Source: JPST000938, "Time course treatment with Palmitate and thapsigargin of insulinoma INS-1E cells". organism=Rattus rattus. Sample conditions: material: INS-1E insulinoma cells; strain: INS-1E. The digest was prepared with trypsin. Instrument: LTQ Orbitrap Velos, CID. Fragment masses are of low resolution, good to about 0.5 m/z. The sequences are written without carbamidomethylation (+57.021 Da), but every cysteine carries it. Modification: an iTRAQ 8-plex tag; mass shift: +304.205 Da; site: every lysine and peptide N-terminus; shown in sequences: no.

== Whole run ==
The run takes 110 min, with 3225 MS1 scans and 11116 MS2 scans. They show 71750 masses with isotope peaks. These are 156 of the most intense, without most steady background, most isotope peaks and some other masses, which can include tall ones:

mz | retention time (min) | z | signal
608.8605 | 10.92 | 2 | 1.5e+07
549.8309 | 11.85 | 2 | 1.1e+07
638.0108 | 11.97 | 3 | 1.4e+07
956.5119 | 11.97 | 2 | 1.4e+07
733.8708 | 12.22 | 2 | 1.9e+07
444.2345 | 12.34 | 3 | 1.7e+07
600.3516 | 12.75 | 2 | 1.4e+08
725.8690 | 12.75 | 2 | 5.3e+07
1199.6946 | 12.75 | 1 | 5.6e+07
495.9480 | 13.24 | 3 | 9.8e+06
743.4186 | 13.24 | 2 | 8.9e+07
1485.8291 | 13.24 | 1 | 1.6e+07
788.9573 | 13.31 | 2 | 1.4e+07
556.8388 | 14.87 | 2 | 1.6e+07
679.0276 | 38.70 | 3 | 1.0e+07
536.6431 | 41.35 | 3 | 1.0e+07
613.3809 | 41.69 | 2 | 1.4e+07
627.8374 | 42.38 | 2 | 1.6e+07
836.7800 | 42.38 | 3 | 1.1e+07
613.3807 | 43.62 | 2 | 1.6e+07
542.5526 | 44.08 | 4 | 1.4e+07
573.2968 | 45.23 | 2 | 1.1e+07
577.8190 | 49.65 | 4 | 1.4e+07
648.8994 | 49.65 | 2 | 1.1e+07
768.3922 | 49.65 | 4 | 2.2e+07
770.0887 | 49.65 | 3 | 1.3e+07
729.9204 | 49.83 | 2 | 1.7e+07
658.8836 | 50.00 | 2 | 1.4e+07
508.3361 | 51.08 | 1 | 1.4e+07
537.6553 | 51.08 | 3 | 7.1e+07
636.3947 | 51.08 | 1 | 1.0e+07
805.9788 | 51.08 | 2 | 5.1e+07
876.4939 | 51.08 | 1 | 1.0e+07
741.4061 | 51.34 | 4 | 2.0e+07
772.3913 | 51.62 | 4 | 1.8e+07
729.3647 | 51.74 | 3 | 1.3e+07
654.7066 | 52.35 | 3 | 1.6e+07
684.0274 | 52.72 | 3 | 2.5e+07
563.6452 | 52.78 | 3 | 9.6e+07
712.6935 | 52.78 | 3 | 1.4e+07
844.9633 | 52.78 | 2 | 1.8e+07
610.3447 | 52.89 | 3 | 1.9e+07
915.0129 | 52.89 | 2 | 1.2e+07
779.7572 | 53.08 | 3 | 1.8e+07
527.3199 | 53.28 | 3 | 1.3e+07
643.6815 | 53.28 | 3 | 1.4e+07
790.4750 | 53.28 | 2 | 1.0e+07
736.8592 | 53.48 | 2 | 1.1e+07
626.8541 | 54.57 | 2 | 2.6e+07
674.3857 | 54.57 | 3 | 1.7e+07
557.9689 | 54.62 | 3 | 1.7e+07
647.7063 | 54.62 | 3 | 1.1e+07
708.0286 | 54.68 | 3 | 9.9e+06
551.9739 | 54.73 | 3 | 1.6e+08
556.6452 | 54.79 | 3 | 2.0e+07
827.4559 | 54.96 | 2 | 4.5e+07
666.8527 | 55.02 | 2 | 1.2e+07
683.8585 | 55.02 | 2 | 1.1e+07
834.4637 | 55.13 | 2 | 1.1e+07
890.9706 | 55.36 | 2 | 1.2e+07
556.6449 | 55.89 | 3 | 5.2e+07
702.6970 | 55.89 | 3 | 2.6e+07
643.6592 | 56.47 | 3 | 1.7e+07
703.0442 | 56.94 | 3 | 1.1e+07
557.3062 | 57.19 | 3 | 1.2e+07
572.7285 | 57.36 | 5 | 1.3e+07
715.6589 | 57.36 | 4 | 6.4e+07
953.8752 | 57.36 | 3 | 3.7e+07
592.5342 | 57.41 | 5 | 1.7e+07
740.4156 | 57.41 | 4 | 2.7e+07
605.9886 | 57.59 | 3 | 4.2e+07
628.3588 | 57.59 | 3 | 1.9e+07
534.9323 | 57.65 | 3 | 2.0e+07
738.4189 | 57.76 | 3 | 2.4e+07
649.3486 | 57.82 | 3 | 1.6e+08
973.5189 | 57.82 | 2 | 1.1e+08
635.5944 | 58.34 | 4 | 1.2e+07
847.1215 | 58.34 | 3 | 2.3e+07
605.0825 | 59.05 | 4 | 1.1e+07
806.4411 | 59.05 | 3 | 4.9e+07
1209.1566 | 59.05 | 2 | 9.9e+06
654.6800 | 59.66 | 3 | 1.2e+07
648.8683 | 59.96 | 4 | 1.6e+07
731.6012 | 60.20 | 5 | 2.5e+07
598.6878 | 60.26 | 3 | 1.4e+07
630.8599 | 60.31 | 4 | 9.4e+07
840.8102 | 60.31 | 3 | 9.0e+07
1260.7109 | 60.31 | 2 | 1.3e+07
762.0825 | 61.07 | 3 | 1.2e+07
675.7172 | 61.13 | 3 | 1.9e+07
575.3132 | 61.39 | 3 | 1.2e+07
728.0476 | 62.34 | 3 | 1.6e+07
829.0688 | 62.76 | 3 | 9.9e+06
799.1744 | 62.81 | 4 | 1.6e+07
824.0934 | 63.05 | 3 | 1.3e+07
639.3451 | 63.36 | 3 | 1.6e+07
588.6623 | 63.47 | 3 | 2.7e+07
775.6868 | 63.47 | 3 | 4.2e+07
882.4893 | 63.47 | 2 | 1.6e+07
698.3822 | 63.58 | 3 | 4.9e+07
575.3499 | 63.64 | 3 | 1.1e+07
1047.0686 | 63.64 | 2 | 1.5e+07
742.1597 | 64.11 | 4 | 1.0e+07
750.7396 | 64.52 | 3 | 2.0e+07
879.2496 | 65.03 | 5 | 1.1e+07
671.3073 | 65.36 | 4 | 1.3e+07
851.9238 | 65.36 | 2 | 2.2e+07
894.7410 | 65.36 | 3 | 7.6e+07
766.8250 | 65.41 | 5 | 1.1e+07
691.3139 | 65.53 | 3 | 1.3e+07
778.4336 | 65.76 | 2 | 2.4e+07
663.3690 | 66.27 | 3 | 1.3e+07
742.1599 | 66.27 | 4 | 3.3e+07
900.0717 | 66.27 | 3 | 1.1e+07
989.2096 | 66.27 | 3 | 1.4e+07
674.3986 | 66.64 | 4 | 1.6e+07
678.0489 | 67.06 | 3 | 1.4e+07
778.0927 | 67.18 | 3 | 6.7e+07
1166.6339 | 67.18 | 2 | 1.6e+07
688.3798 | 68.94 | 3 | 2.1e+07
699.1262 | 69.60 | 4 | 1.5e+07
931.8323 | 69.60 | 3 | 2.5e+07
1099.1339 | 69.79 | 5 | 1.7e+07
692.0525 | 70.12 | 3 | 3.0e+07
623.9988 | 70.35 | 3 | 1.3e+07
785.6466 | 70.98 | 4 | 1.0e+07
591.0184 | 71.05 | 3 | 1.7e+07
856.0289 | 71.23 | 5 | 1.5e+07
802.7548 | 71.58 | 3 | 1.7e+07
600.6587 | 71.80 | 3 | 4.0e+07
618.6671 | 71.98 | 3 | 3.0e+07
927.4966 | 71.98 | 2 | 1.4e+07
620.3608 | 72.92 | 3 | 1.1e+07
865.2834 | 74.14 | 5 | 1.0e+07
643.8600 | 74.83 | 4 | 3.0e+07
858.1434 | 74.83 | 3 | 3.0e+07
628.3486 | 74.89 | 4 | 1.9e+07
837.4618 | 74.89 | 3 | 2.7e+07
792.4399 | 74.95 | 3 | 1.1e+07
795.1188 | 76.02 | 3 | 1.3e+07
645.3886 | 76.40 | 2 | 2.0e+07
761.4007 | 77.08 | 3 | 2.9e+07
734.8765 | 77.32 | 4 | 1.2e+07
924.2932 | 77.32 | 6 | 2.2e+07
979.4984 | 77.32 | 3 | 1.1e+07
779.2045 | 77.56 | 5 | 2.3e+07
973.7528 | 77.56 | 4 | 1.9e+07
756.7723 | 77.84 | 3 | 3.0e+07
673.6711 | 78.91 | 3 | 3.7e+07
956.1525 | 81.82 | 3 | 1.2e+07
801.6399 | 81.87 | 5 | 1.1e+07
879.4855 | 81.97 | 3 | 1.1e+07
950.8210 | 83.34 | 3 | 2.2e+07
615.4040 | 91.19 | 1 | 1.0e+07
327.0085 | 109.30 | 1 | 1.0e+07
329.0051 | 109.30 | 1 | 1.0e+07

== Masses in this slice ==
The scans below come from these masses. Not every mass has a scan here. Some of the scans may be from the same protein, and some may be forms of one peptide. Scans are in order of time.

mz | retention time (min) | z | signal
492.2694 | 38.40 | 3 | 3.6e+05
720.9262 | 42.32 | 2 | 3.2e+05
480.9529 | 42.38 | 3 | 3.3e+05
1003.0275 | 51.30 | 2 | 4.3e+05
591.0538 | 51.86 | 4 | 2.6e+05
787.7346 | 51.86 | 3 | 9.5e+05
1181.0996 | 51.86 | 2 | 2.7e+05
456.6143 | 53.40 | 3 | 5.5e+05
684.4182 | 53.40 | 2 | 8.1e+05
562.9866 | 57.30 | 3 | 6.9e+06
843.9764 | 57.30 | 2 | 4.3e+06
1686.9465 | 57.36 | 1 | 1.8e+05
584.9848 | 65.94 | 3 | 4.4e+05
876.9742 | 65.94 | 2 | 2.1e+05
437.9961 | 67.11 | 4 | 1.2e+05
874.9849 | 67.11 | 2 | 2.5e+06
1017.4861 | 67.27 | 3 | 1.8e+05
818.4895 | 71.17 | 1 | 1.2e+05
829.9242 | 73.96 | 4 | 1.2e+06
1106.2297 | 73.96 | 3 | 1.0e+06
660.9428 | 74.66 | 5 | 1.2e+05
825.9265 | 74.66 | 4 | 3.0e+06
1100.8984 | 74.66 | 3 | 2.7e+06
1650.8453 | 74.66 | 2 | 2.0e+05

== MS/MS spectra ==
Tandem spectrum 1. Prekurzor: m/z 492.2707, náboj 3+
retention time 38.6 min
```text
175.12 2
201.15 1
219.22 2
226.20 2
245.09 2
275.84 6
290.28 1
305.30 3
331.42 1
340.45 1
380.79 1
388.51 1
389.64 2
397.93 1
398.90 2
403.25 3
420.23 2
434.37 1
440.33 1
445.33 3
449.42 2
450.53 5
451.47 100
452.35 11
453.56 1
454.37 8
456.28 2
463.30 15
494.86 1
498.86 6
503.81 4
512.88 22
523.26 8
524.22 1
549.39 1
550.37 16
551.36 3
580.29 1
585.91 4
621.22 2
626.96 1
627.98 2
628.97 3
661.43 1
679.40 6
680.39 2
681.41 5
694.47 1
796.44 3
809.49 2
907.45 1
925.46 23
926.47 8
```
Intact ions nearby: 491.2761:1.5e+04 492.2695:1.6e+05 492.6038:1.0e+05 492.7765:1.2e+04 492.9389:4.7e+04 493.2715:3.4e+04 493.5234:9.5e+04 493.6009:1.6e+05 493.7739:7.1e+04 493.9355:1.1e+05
Interpreted peaks: 275.84 y2++, 398.90 b4++, 451.47 y1, 452.35 y1 M+1, 454.37 b5-H2O++, 463.30 b5++, 503.81 b6-H2O++, 512.88 b6++, 523.26 b1, 524.22 b1 M+1, 550.37 y2, 551.36 y2 M+1, 679.40 y3, 680.39 y3 M+1, 681.41 b3, 796.44 b4, 925.46 b5, 926.47 b5 M+1
Plausible peptides: {"W(diox)GTDEVK": "high"}

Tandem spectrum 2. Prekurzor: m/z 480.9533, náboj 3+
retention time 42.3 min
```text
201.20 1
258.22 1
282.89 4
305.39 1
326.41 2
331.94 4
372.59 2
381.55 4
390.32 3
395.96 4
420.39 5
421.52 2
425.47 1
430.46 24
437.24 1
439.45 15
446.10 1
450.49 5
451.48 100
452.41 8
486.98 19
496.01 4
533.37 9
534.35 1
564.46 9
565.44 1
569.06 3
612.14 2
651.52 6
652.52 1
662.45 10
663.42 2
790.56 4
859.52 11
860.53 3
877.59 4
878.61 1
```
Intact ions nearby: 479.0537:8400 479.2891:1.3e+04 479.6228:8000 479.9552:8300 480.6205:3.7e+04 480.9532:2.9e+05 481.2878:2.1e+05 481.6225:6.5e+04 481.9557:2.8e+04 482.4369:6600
Interpreted peaks: 282.89 y2++, 326.41 y3++, 390.32 y4++, 395.96 b4++, 420.39 b1, 421.52 b1 M+1, 430.46 b5-H2O++, 439.45 b5++, 451.48 y1, 452.41 y1 M+1, 486.98 b6-H2O++, 496.01 b6++, 533.37 b2, 534.35 b2 M+1, 564.46 y2, 565.44 y2 M+1, 651.52 y3, 652.52 y3 M+1, 662.45 b3, 663.42 b3 M+1, 790.56 b4, 859.52 b5-H2O, 877.59 b5, 878.61 b5 M+1
Plausible peptides: {"DIEQSIK": "very high"}

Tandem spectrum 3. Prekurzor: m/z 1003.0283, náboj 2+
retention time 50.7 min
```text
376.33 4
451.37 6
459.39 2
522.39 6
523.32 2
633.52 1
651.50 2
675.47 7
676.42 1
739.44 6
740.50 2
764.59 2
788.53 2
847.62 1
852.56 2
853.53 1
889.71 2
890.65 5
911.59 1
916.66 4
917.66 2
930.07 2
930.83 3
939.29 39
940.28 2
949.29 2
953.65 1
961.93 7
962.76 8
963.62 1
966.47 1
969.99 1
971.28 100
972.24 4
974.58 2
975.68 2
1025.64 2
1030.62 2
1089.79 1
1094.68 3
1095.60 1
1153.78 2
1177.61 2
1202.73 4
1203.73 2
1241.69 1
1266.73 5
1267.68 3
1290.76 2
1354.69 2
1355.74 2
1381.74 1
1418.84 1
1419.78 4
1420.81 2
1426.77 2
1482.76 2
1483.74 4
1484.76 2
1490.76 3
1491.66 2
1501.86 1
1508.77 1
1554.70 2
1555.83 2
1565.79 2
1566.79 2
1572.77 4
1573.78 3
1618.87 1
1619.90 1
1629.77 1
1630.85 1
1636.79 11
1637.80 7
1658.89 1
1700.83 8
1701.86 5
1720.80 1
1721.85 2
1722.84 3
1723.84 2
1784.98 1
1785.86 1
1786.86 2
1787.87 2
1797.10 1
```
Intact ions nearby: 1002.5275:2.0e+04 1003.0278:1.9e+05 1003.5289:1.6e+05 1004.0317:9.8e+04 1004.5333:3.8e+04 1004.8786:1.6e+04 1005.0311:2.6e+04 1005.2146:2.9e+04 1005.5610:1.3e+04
Interpreted peaks: 376.33 b1, 451.37 y1, 522.39 y2, 739.44 b4, 740.50 b4 M+1, 764.59 y4, 852.56 b5, 853.53 b5 M+1, 1025.64 y6, 1094.68 b7, 1095.60 b7 M+1, 1266.73 y8, 1267.68 y8 M+1, 1483.74 b10, 1484.76 b10 M+1, 1554.70 b11, 1555.83 b11 M+1
Plausible peptides: {"AM(ox)TDLQNM(ox)LEAK": "high"}

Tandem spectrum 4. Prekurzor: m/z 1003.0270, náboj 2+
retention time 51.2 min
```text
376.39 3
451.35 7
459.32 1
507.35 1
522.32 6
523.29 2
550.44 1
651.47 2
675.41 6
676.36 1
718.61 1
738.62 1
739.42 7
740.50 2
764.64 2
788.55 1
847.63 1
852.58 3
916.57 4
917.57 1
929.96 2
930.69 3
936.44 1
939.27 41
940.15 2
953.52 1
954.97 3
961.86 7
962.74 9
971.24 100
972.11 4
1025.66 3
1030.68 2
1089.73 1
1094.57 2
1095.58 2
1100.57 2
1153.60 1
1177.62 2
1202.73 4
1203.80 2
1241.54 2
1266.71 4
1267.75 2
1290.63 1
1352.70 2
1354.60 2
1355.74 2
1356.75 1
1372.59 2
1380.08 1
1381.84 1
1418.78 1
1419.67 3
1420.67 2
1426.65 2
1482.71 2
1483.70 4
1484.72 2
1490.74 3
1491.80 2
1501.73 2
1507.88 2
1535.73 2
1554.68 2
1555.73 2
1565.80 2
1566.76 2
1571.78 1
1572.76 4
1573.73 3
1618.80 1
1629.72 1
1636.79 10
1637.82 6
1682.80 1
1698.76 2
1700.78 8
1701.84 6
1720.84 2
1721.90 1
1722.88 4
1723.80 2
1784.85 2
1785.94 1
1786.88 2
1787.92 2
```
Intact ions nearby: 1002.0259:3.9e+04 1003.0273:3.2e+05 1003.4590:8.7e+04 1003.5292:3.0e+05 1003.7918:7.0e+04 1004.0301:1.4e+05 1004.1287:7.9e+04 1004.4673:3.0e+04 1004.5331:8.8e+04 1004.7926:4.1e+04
Same precursor as scan 3. Shared peaks include that scan's b5, b7, b10, b11, y1, y2, y6 and y8.
Interpreted peaks: 376.39 b1, 451.35 y1, 522.32 y2, 523.29 b2, 651.47 y3, 739.42 b4, 740.50 b4 M+1, 852.58 b5, 1025.66 y6, 1094.57 b7, 1241.54 b8, 1266.71 y8, 1267.75 y8 M+1, 1354.60 b9, 1483.70 b10, 1484.72 b10 M+1, 1554.68 b11, 1555.73 b11 M+1
Plausible peptides: {"AM(ox)TDLQNM(ox)LEAK": "high"}

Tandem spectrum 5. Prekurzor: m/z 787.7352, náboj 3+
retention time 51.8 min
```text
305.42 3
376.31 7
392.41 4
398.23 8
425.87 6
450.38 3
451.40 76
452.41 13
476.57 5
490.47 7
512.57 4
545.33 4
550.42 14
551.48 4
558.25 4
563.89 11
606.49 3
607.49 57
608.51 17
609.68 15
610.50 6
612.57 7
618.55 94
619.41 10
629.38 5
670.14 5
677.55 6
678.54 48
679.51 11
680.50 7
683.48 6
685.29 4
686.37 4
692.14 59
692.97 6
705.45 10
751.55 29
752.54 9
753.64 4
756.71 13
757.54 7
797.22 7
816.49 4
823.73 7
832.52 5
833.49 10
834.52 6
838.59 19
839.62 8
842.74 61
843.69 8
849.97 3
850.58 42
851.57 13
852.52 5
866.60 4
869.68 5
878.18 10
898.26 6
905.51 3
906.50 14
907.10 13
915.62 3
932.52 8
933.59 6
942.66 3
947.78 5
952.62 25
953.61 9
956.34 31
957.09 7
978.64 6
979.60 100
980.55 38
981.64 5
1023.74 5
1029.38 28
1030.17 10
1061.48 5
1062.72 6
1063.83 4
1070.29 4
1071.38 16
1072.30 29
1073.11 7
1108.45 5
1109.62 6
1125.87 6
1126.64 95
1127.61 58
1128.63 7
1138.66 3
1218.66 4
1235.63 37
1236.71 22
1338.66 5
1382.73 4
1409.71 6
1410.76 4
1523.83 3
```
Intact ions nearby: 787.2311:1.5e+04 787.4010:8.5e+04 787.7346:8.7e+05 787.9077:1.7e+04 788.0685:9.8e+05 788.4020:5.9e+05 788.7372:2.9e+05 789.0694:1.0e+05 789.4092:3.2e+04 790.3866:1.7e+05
Interpreted peaks: 392.41 b1, 451.40 y1, 452.41 y1 M+1, 550.42 y2, 551.48 y2 M+1, 563.89 b8++, 607.49 y3, 608.51 y3 M+1, 612.57 b9++, 618.55 y9++, 678.54 y4, 679.51 y4 M+1, 692.14 y10++, 705.45 b11++, 751.55 b5, 752.54 b5 M+1, 756.71 y11++, 833.49 b6-NH3 or b13-H2O++, 838.59 y5, 839.62 y5 M+1, 842.74 b13++, 850.58 b6, 851.57 b6 M+1, 878.18 b14++, 906.50 b15++, 952.62 y6, 953.61 y6 M+1, 956.34 b16++, 979.60 b7, 980.55 b7 M+1, 1023.74 y7, 1109.62 b8-NH3, 1126.64 b8, 1127.61 b8 M+1, 1138.66 y8, 1218.66 y9-NH3, 1235.63 y9, 1236.71 y9 M+1, 1338.66 b10, 1382.73 y10, 1409.71 b11, 1410.76 b11 M+1, 1523.83 b12
Plausible peptides: {"SSSNAVEFPDANCAGVK": "very high"}

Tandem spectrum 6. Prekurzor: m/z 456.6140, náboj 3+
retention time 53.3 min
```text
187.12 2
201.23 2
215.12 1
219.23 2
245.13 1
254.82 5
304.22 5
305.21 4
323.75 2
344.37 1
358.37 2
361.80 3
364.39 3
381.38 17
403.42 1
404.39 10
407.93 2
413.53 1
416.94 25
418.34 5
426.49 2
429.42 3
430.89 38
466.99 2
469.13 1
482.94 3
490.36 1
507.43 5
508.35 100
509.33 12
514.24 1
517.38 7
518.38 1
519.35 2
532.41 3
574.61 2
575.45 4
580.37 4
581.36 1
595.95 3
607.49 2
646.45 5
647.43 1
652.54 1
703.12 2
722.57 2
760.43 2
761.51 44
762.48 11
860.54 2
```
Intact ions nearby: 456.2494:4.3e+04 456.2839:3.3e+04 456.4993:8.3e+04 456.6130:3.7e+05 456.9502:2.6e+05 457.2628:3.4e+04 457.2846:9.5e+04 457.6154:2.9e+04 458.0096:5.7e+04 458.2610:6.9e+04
Interpreted peaks: 254.82 y2++, 304.22 y3++, 361.80 y4++, 381.38 b4++, 404.39 b1, 430.89 b5++, 482.94 y6++, 508.35 y2, 509.33 y2 M+1, 517.38 b2, 518.38 b2 M+1, 607.49 y3, 646.45 b3, 647.43 b3 M+1, 761.51 b4, 762.48 b4 M+1, 860.54 b5
Plausible peptides: {"VLEDVGK": "very high"}

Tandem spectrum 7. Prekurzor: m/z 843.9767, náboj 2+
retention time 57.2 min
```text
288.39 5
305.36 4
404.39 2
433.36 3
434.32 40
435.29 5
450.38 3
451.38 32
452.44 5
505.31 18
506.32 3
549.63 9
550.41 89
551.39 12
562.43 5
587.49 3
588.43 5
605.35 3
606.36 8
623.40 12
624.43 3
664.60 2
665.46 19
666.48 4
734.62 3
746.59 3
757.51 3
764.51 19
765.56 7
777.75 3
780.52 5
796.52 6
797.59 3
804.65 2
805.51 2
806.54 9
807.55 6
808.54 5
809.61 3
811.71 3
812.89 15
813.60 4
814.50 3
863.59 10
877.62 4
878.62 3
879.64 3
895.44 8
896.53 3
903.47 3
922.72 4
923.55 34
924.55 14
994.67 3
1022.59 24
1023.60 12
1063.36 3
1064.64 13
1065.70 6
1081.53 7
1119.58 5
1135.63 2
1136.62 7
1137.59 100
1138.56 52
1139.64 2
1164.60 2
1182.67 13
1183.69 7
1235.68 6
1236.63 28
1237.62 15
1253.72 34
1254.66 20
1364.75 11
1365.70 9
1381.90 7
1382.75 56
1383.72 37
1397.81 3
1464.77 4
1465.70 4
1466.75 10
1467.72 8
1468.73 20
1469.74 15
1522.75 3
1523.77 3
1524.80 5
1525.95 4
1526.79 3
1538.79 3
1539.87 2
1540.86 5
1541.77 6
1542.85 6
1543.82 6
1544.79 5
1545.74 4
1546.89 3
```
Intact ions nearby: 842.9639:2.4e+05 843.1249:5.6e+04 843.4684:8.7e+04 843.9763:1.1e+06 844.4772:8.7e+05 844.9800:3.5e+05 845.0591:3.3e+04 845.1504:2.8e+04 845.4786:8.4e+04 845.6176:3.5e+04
Interpreted peaks: 433.36 y1-H2O, 434.32 b1, 435.29 b1 M+1, 451.38 y1, 452.44 y1 M+1, 505.31 b2, 506.32 b2 M+1, 550.41 y2, 551.39 y2 M+1, 588.43 b3-H2O, 606.36 b3, 665.46 y3, 666.48 y3 M+1, 746.59 y4-H2O, 764.51 y4, 765.56 y4 M+1, 806.54 b4-H2O, 807.55 b4-H2O M+1, 863.59 y5, 923.55 b5, 924.55 b5 M+1, 1022.59 b6, 1023.60 b6 M+1, 1064.64 y6-NH3, 1065.70 y6-NH3 M+1, 1119.58 b7-H2O, 1137.59 b7, 1138.56 b7 M+1, 1164.60 y7-H2O, 1182.67 y7, 1183.69 y7 M+1, 1235.68 y8-H2O, 1236.63 b8, 1237.62 b8 M+1, 1253.72 y8, 1254.66 y8 M+1
Plausible peptides: {"EATW(diox)VVDVK": "high"}

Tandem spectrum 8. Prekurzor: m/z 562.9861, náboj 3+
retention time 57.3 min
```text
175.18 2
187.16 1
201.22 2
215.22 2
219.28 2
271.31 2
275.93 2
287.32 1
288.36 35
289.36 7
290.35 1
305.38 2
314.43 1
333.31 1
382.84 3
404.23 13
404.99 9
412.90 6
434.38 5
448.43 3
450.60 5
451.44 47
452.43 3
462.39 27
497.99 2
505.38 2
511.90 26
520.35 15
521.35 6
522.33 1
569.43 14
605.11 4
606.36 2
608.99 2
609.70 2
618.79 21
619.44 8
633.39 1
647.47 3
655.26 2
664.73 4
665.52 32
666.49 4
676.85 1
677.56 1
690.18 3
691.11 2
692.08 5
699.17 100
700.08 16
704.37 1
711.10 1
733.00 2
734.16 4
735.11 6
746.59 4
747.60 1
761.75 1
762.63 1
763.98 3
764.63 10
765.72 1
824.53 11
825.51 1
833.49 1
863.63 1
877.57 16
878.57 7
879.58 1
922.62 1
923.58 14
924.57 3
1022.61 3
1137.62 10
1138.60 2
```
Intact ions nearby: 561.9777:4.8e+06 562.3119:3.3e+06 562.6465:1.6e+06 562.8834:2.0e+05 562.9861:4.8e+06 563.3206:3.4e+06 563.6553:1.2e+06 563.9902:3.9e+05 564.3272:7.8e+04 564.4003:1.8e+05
The same neutral mass as scan 7, in a different charge state and at about the same time. Shared peaks include scan 7's b2, b5, b6, b7, y1, y3, y4 and y5.
Interpreted peaks: 275.93 y2++, 382.84 y4++, 412.90 b4++, 451.44 y1, 452.43 y1 M+1, 462.39 b5++, 505.38 b2, 511.90 b6++, 569.43 b7++, 618.79 b8++ or y8-H2O++, 647.47 y3-H2O, 665.52 y3, 666.49 y3 M+1, 746.59 y4-H2O, 747.60 y4-H2O M+1, 764.63 y4, 765.72 y4 M+1, 824.53 b4, 825.51 b4 M+1, 863.63 y5, 923.58 b5, 924.57 b5 M+1, 1022.61 b6, 1137.62 b7, 1138.60 b7 M+1
Plausible peptides: {"EATW(diox)VVDVK": "high"}

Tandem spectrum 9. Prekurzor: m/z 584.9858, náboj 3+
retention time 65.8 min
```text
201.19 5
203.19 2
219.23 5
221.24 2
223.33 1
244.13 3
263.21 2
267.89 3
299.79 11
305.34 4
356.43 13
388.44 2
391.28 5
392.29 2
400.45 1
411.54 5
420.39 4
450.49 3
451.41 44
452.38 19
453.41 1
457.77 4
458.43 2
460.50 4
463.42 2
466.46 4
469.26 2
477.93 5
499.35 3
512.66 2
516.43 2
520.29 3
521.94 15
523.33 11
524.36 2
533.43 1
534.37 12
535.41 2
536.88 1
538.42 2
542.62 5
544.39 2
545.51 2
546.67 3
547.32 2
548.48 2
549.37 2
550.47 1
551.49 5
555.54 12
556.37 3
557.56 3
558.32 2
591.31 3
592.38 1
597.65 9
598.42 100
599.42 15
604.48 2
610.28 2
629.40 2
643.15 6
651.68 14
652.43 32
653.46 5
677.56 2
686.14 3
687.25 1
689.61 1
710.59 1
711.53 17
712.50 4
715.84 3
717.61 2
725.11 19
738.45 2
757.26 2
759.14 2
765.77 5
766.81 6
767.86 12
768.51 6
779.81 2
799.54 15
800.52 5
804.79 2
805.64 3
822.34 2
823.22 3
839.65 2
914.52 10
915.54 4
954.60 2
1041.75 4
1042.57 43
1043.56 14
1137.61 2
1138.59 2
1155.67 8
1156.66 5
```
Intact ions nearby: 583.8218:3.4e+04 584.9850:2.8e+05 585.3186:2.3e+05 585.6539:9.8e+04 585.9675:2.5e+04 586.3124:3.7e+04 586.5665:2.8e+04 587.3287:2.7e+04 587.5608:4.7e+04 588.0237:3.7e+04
Interpreted peaks: 299.79 y2++, 356.43 y3++, 391.28 b4-H2O++, 420.39 y4++, 451.41 y1, 457.77 b5++, 477.93 y5++, 521.94 b6++, 523.33 b2, 524.36 b2 M+1, 551.49 y6++, 598.42 y2, 599.42 y2 M+1, 651.68 y8++, 652.43 b3, 653.46 b3 M+1, 711.53 y3, 712.50 y3 M+1, 799.54 b4, 800.52 b4 M+1, 914.52 b5, 915.54 b5 M+1, 1042.57 b6, 1043.56 b6 M+1, 1137.61 b7-H2O, 1138.59 b7-H2O M+1, 1155.67 b7, 1156.66 b7 M+1
Plausible peptides: {"FAEFDQIM(ox)K": "very high"}

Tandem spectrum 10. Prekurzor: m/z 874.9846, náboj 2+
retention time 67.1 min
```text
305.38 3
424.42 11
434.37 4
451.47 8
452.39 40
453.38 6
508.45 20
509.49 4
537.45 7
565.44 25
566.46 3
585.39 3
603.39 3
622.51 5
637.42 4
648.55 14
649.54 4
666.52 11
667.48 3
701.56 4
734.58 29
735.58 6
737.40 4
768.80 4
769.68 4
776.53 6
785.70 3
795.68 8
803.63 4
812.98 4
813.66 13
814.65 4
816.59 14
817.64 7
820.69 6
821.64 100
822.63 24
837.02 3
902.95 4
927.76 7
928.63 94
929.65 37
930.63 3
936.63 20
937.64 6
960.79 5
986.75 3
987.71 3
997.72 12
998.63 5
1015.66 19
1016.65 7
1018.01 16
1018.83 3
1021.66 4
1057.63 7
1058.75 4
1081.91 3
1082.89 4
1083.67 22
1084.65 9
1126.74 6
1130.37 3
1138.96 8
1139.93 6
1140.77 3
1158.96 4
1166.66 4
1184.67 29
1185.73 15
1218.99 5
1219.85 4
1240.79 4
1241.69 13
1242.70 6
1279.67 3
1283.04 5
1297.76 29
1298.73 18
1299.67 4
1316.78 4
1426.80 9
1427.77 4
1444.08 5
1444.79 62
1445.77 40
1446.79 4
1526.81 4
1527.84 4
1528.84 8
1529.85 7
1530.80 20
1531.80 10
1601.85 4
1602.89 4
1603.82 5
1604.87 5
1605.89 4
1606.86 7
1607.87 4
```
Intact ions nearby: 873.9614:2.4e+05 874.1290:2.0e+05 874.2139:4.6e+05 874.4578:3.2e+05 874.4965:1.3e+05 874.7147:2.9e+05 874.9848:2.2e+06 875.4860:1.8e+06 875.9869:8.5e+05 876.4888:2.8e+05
Interpreted peaks: 424.42 a1, 434.37 y1-NH3, 451.47 y1, 452.39 b1, 453.38 b1 M+1, 508.45 y2, 509.49 y2 M+1, 537.45 a2, 565.44 b2, 566.46 b2 M+1, 637.42 y3, 648.55 b3-H2O, 649.54 b3-H2O M+1, 666.52 b3, 667.48 b3 M+1, 734.58 y4, 735.58 y4 M+1, 795.68 b4-H2O, 803.63 y5-H2O, 813.66 b4, 814.65 b4 M+1, 821.64 y5, 822.63 y5 M+1, 928.63 b5, 929.65 b5 M+1, 936.63 y6, 937.64 y6 M+1, 997.72 b6-H2O, 998.63 b6-H2O M+1, 1015.66 b6, 1016.65 b6 M+1, 1083.67 y7, 1084.65 y7 M+1, 1166.66 y8-H2O, 1184.67 y8, 1185.73 y8 M+1, 1241.69 b8, 1242.70 b8 M+1, 1297.76 y9
Plausible peptides: {"FLTFDSPEGK": "very high"}

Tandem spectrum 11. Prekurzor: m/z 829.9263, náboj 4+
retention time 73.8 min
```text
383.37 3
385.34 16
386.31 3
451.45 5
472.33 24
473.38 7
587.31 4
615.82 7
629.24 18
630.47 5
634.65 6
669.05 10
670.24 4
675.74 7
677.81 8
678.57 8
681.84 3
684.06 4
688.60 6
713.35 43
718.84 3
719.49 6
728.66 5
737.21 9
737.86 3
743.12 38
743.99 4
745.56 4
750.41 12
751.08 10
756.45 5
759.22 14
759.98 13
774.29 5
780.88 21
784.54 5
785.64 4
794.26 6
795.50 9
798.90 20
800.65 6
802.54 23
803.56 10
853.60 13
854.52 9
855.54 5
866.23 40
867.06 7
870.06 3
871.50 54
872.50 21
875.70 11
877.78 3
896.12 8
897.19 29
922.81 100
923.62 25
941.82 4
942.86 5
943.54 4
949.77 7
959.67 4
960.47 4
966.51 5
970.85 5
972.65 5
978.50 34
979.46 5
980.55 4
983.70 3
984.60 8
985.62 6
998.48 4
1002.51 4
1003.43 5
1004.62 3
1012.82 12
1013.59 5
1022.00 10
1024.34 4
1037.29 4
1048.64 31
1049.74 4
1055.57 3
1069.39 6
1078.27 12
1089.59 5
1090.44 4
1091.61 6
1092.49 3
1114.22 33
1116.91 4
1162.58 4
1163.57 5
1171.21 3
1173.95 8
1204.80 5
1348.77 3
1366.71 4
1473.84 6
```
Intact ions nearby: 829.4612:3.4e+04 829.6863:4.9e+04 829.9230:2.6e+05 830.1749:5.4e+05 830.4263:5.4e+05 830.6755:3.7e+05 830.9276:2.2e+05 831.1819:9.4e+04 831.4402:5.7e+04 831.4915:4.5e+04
Interpreted peaks: none
Plausible peptides: unidentified

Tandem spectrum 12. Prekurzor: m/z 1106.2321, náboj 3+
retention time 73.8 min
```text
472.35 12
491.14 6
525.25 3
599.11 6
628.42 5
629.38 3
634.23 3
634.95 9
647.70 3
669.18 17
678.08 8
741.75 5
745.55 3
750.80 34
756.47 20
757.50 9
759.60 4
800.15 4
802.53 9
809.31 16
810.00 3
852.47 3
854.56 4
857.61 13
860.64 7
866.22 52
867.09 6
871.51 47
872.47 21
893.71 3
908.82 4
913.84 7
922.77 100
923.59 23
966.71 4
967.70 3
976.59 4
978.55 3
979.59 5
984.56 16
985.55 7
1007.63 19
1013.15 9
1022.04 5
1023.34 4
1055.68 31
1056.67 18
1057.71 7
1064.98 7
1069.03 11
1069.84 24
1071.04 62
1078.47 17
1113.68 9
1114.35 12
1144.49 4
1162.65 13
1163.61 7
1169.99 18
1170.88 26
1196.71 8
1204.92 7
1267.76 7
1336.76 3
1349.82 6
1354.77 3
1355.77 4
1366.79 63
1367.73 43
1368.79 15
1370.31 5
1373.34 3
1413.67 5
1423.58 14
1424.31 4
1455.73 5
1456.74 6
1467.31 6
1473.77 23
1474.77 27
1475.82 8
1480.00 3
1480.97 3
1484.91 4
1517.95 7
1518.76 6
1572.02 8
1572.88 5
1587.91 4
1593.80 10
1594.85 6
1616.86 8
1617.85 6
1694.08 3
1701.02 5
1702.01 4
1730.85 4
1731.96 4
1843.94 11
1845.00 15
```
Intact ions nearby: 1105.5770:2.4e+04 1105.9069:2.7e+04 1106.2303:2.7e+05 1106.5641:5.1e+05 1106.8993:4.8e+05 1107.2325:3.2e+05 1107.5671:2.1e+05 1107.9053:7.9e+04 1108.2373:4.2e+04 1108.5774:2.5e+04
Interpreted peaks: none
Plausible peptides: not identified

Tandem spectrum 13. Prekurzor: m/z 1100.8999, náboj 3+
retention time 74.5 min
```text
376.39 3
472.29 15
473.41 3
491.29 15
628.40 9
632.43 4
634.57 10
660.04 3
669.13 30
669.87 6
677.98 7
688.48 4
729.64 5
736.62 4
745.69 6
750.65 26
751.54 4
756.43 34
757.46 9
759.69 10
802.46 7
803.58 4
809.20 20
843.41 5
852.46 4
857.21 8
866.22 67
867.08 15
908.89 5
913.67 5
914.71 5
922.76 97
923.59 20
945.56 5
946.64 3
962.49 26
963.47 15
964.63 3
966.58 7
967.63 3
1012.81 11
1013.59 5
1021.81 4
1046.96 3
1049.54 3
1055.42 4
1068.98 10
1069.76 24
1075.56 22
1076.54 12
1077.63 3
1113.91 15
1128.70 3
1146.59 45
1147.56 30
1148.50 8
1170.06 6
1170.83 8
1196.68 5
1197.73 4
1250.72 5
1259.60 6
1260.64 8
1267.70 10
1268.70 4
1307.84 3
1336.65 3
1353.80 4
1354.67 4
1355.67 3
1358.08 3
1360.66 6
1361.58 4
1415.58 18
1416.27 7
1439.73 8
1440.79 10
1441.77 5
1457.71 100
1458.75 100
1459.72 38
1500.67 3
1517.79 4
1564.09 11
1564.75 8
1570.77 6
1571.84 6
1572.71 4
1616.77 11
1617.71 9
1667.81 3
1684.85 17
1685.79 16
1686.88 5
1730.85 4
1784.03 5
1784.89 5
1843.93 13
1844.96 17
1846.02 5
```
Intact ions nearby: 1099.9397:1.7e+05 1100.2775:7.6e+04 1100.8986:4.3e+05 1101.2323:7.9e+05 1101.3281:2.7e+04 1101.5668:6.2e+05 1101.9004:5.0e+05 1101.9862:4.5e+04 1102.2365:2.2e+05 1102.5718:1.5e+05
Interpreted peaks: 376.39 b1, 472.29 y4, 473.41 y4 M+1, 491.29 b2, 628.40 b3, 634.57 b9++, 677.98 b10++, 688.48 y6, 756.43 b4, 757.46 b4 M+1, 759.69 b11++, 802.46 y7, 803.58 y7 M+1, 809.20 b12++, 857.21 b13-H2O++, 866.22 b13++, 922.76 b14++, 962.49 y8, 963.47 y8 M+1, 966.58 b6, 967.63 b6 M+1, 1012.81 b16-H2O++, 1049.54 b7-H2O, 1068.98 b17-H2O++, 1075.56 y9, 1076.54 y9 M+1, 1113.91 b18++, 1146.59 y10, 1147.56 y10 M+1, 1170.06 b19++, 1196.68 b8, 1197.73 b8 M+1, 1259.60 y11, 1267.70 b9, 1268.70 b9 M+1, 1336.65 b10-H2O, 1354.67 b10, 1355.67 b10 M+1, 1360.66 y12, 1361.58 y12 M+1, 1415.58 b23++, 1439.73 y13-H2O, 1457.71 y13, 1458.75 b24++, 1517.79 b11, 1564.09 b26++, 1570.77 y14, 1571.84 y14 M+1, 1616.77 b12, 1617.71 b12 M+1, 1667.81 y15-NH3, 1684.85 y15, 1685.79 y15 M+1, 1730.85 b13, 1784.03 y16, 1784.89 y16 M+1, 1843.93 b14, 1844.96 b14 M+1
Plausible peptides: {"ADHQPLTEASYVNLPTIALCNTDSPLR": "very high"}

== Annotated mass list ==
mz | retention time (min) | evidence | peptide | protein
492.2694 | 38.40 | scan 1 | W(diox)GTDEVK | Anxa4
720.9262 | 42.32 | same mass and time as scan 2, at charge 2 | DIEQSIK | Anxa4
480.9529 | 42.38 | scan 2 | DIEQSIK | Anxa4
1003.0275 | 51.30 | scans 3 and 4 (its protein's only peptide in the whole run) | AM(ox)TDLQNM(ox)LEAK | Golga3 (rests on one peptide)
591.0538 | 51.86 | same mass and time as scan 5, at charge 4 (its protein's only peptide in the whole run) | SSSNAVEFPDANCAGVK | Luzp1 (rests on one peptide)
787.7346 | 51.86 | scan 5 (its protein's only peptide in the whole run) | SSSNAVEFPDANCAGVK | Luzp1 (rests on one peptide)
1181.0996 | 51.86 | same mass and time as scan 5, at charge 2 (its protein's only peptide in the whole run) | SSSNAVEFPDANCAGVK | Luzp1 (rests on one peptide)
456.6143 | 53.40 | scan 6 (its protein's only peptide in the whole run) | VLEDVGK | Pacsin1 (rests on one peptide)
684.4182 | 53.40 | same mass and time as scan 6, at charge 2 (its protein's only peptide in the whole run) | VLEDVGK | Pacsin1 (rests on one peptide)
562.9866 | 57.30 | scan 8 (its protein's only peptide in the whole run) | EATW(diox)VVDVK | Scp2 (rests on one peptide)
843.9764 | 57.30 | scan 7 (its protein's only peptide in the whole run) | EATW(diox)VVDVK | Scp2 (rests on one peptide)
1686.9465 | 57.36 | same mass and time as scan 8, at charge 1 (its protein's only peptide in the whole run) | EATW(diox)VVDVK | Scp2 (rests on one peptide)
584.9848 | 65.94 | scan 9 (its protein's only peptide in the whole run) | FAEFDQIM(ox)K | Myo6 (rests on one peptide)
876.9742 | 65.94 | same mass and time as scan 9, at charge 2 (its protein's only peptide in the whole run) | FAEFDQIM(ox)K | Myo6 (rests on one peptide)
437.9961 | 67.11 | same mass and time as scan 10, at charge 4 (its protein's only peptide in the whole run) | FLTFDSPEGK | Tars2 (rests on one peptide)
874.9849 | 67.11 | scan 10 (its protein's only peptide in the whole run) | FLTFDSPEGK | Tars2 (rests on one peptide)
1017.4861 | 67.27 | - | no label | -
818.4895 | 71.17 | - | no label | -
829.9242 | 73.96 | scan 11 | no label | -
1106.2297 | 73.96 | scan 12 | no label | -
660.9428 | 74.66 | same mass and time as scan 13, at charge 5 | ADHQPLTEASYVNLPTIALCNTDSPLR | Rpsa
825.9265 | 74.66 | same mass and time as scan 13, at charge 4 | ADHQPLTEASYVNLPTIALCNTDSPLR | Rpsa
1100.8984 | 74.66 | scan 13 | ADHQPLTEASYVNLPTIALCNTDSPLR | Rpsa
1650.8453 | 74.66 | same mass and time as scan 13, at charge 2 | ADHQPLTEASYVNLPTIALCNTDSPLR | Rpsa

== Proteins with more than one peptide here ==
- Scans 1 and 2: 2 peptides of Annexin A4 (Anxa4, P55260, Rattus norvegicus). These scans cover residues 186-192 and 219-225 of its 319 residues.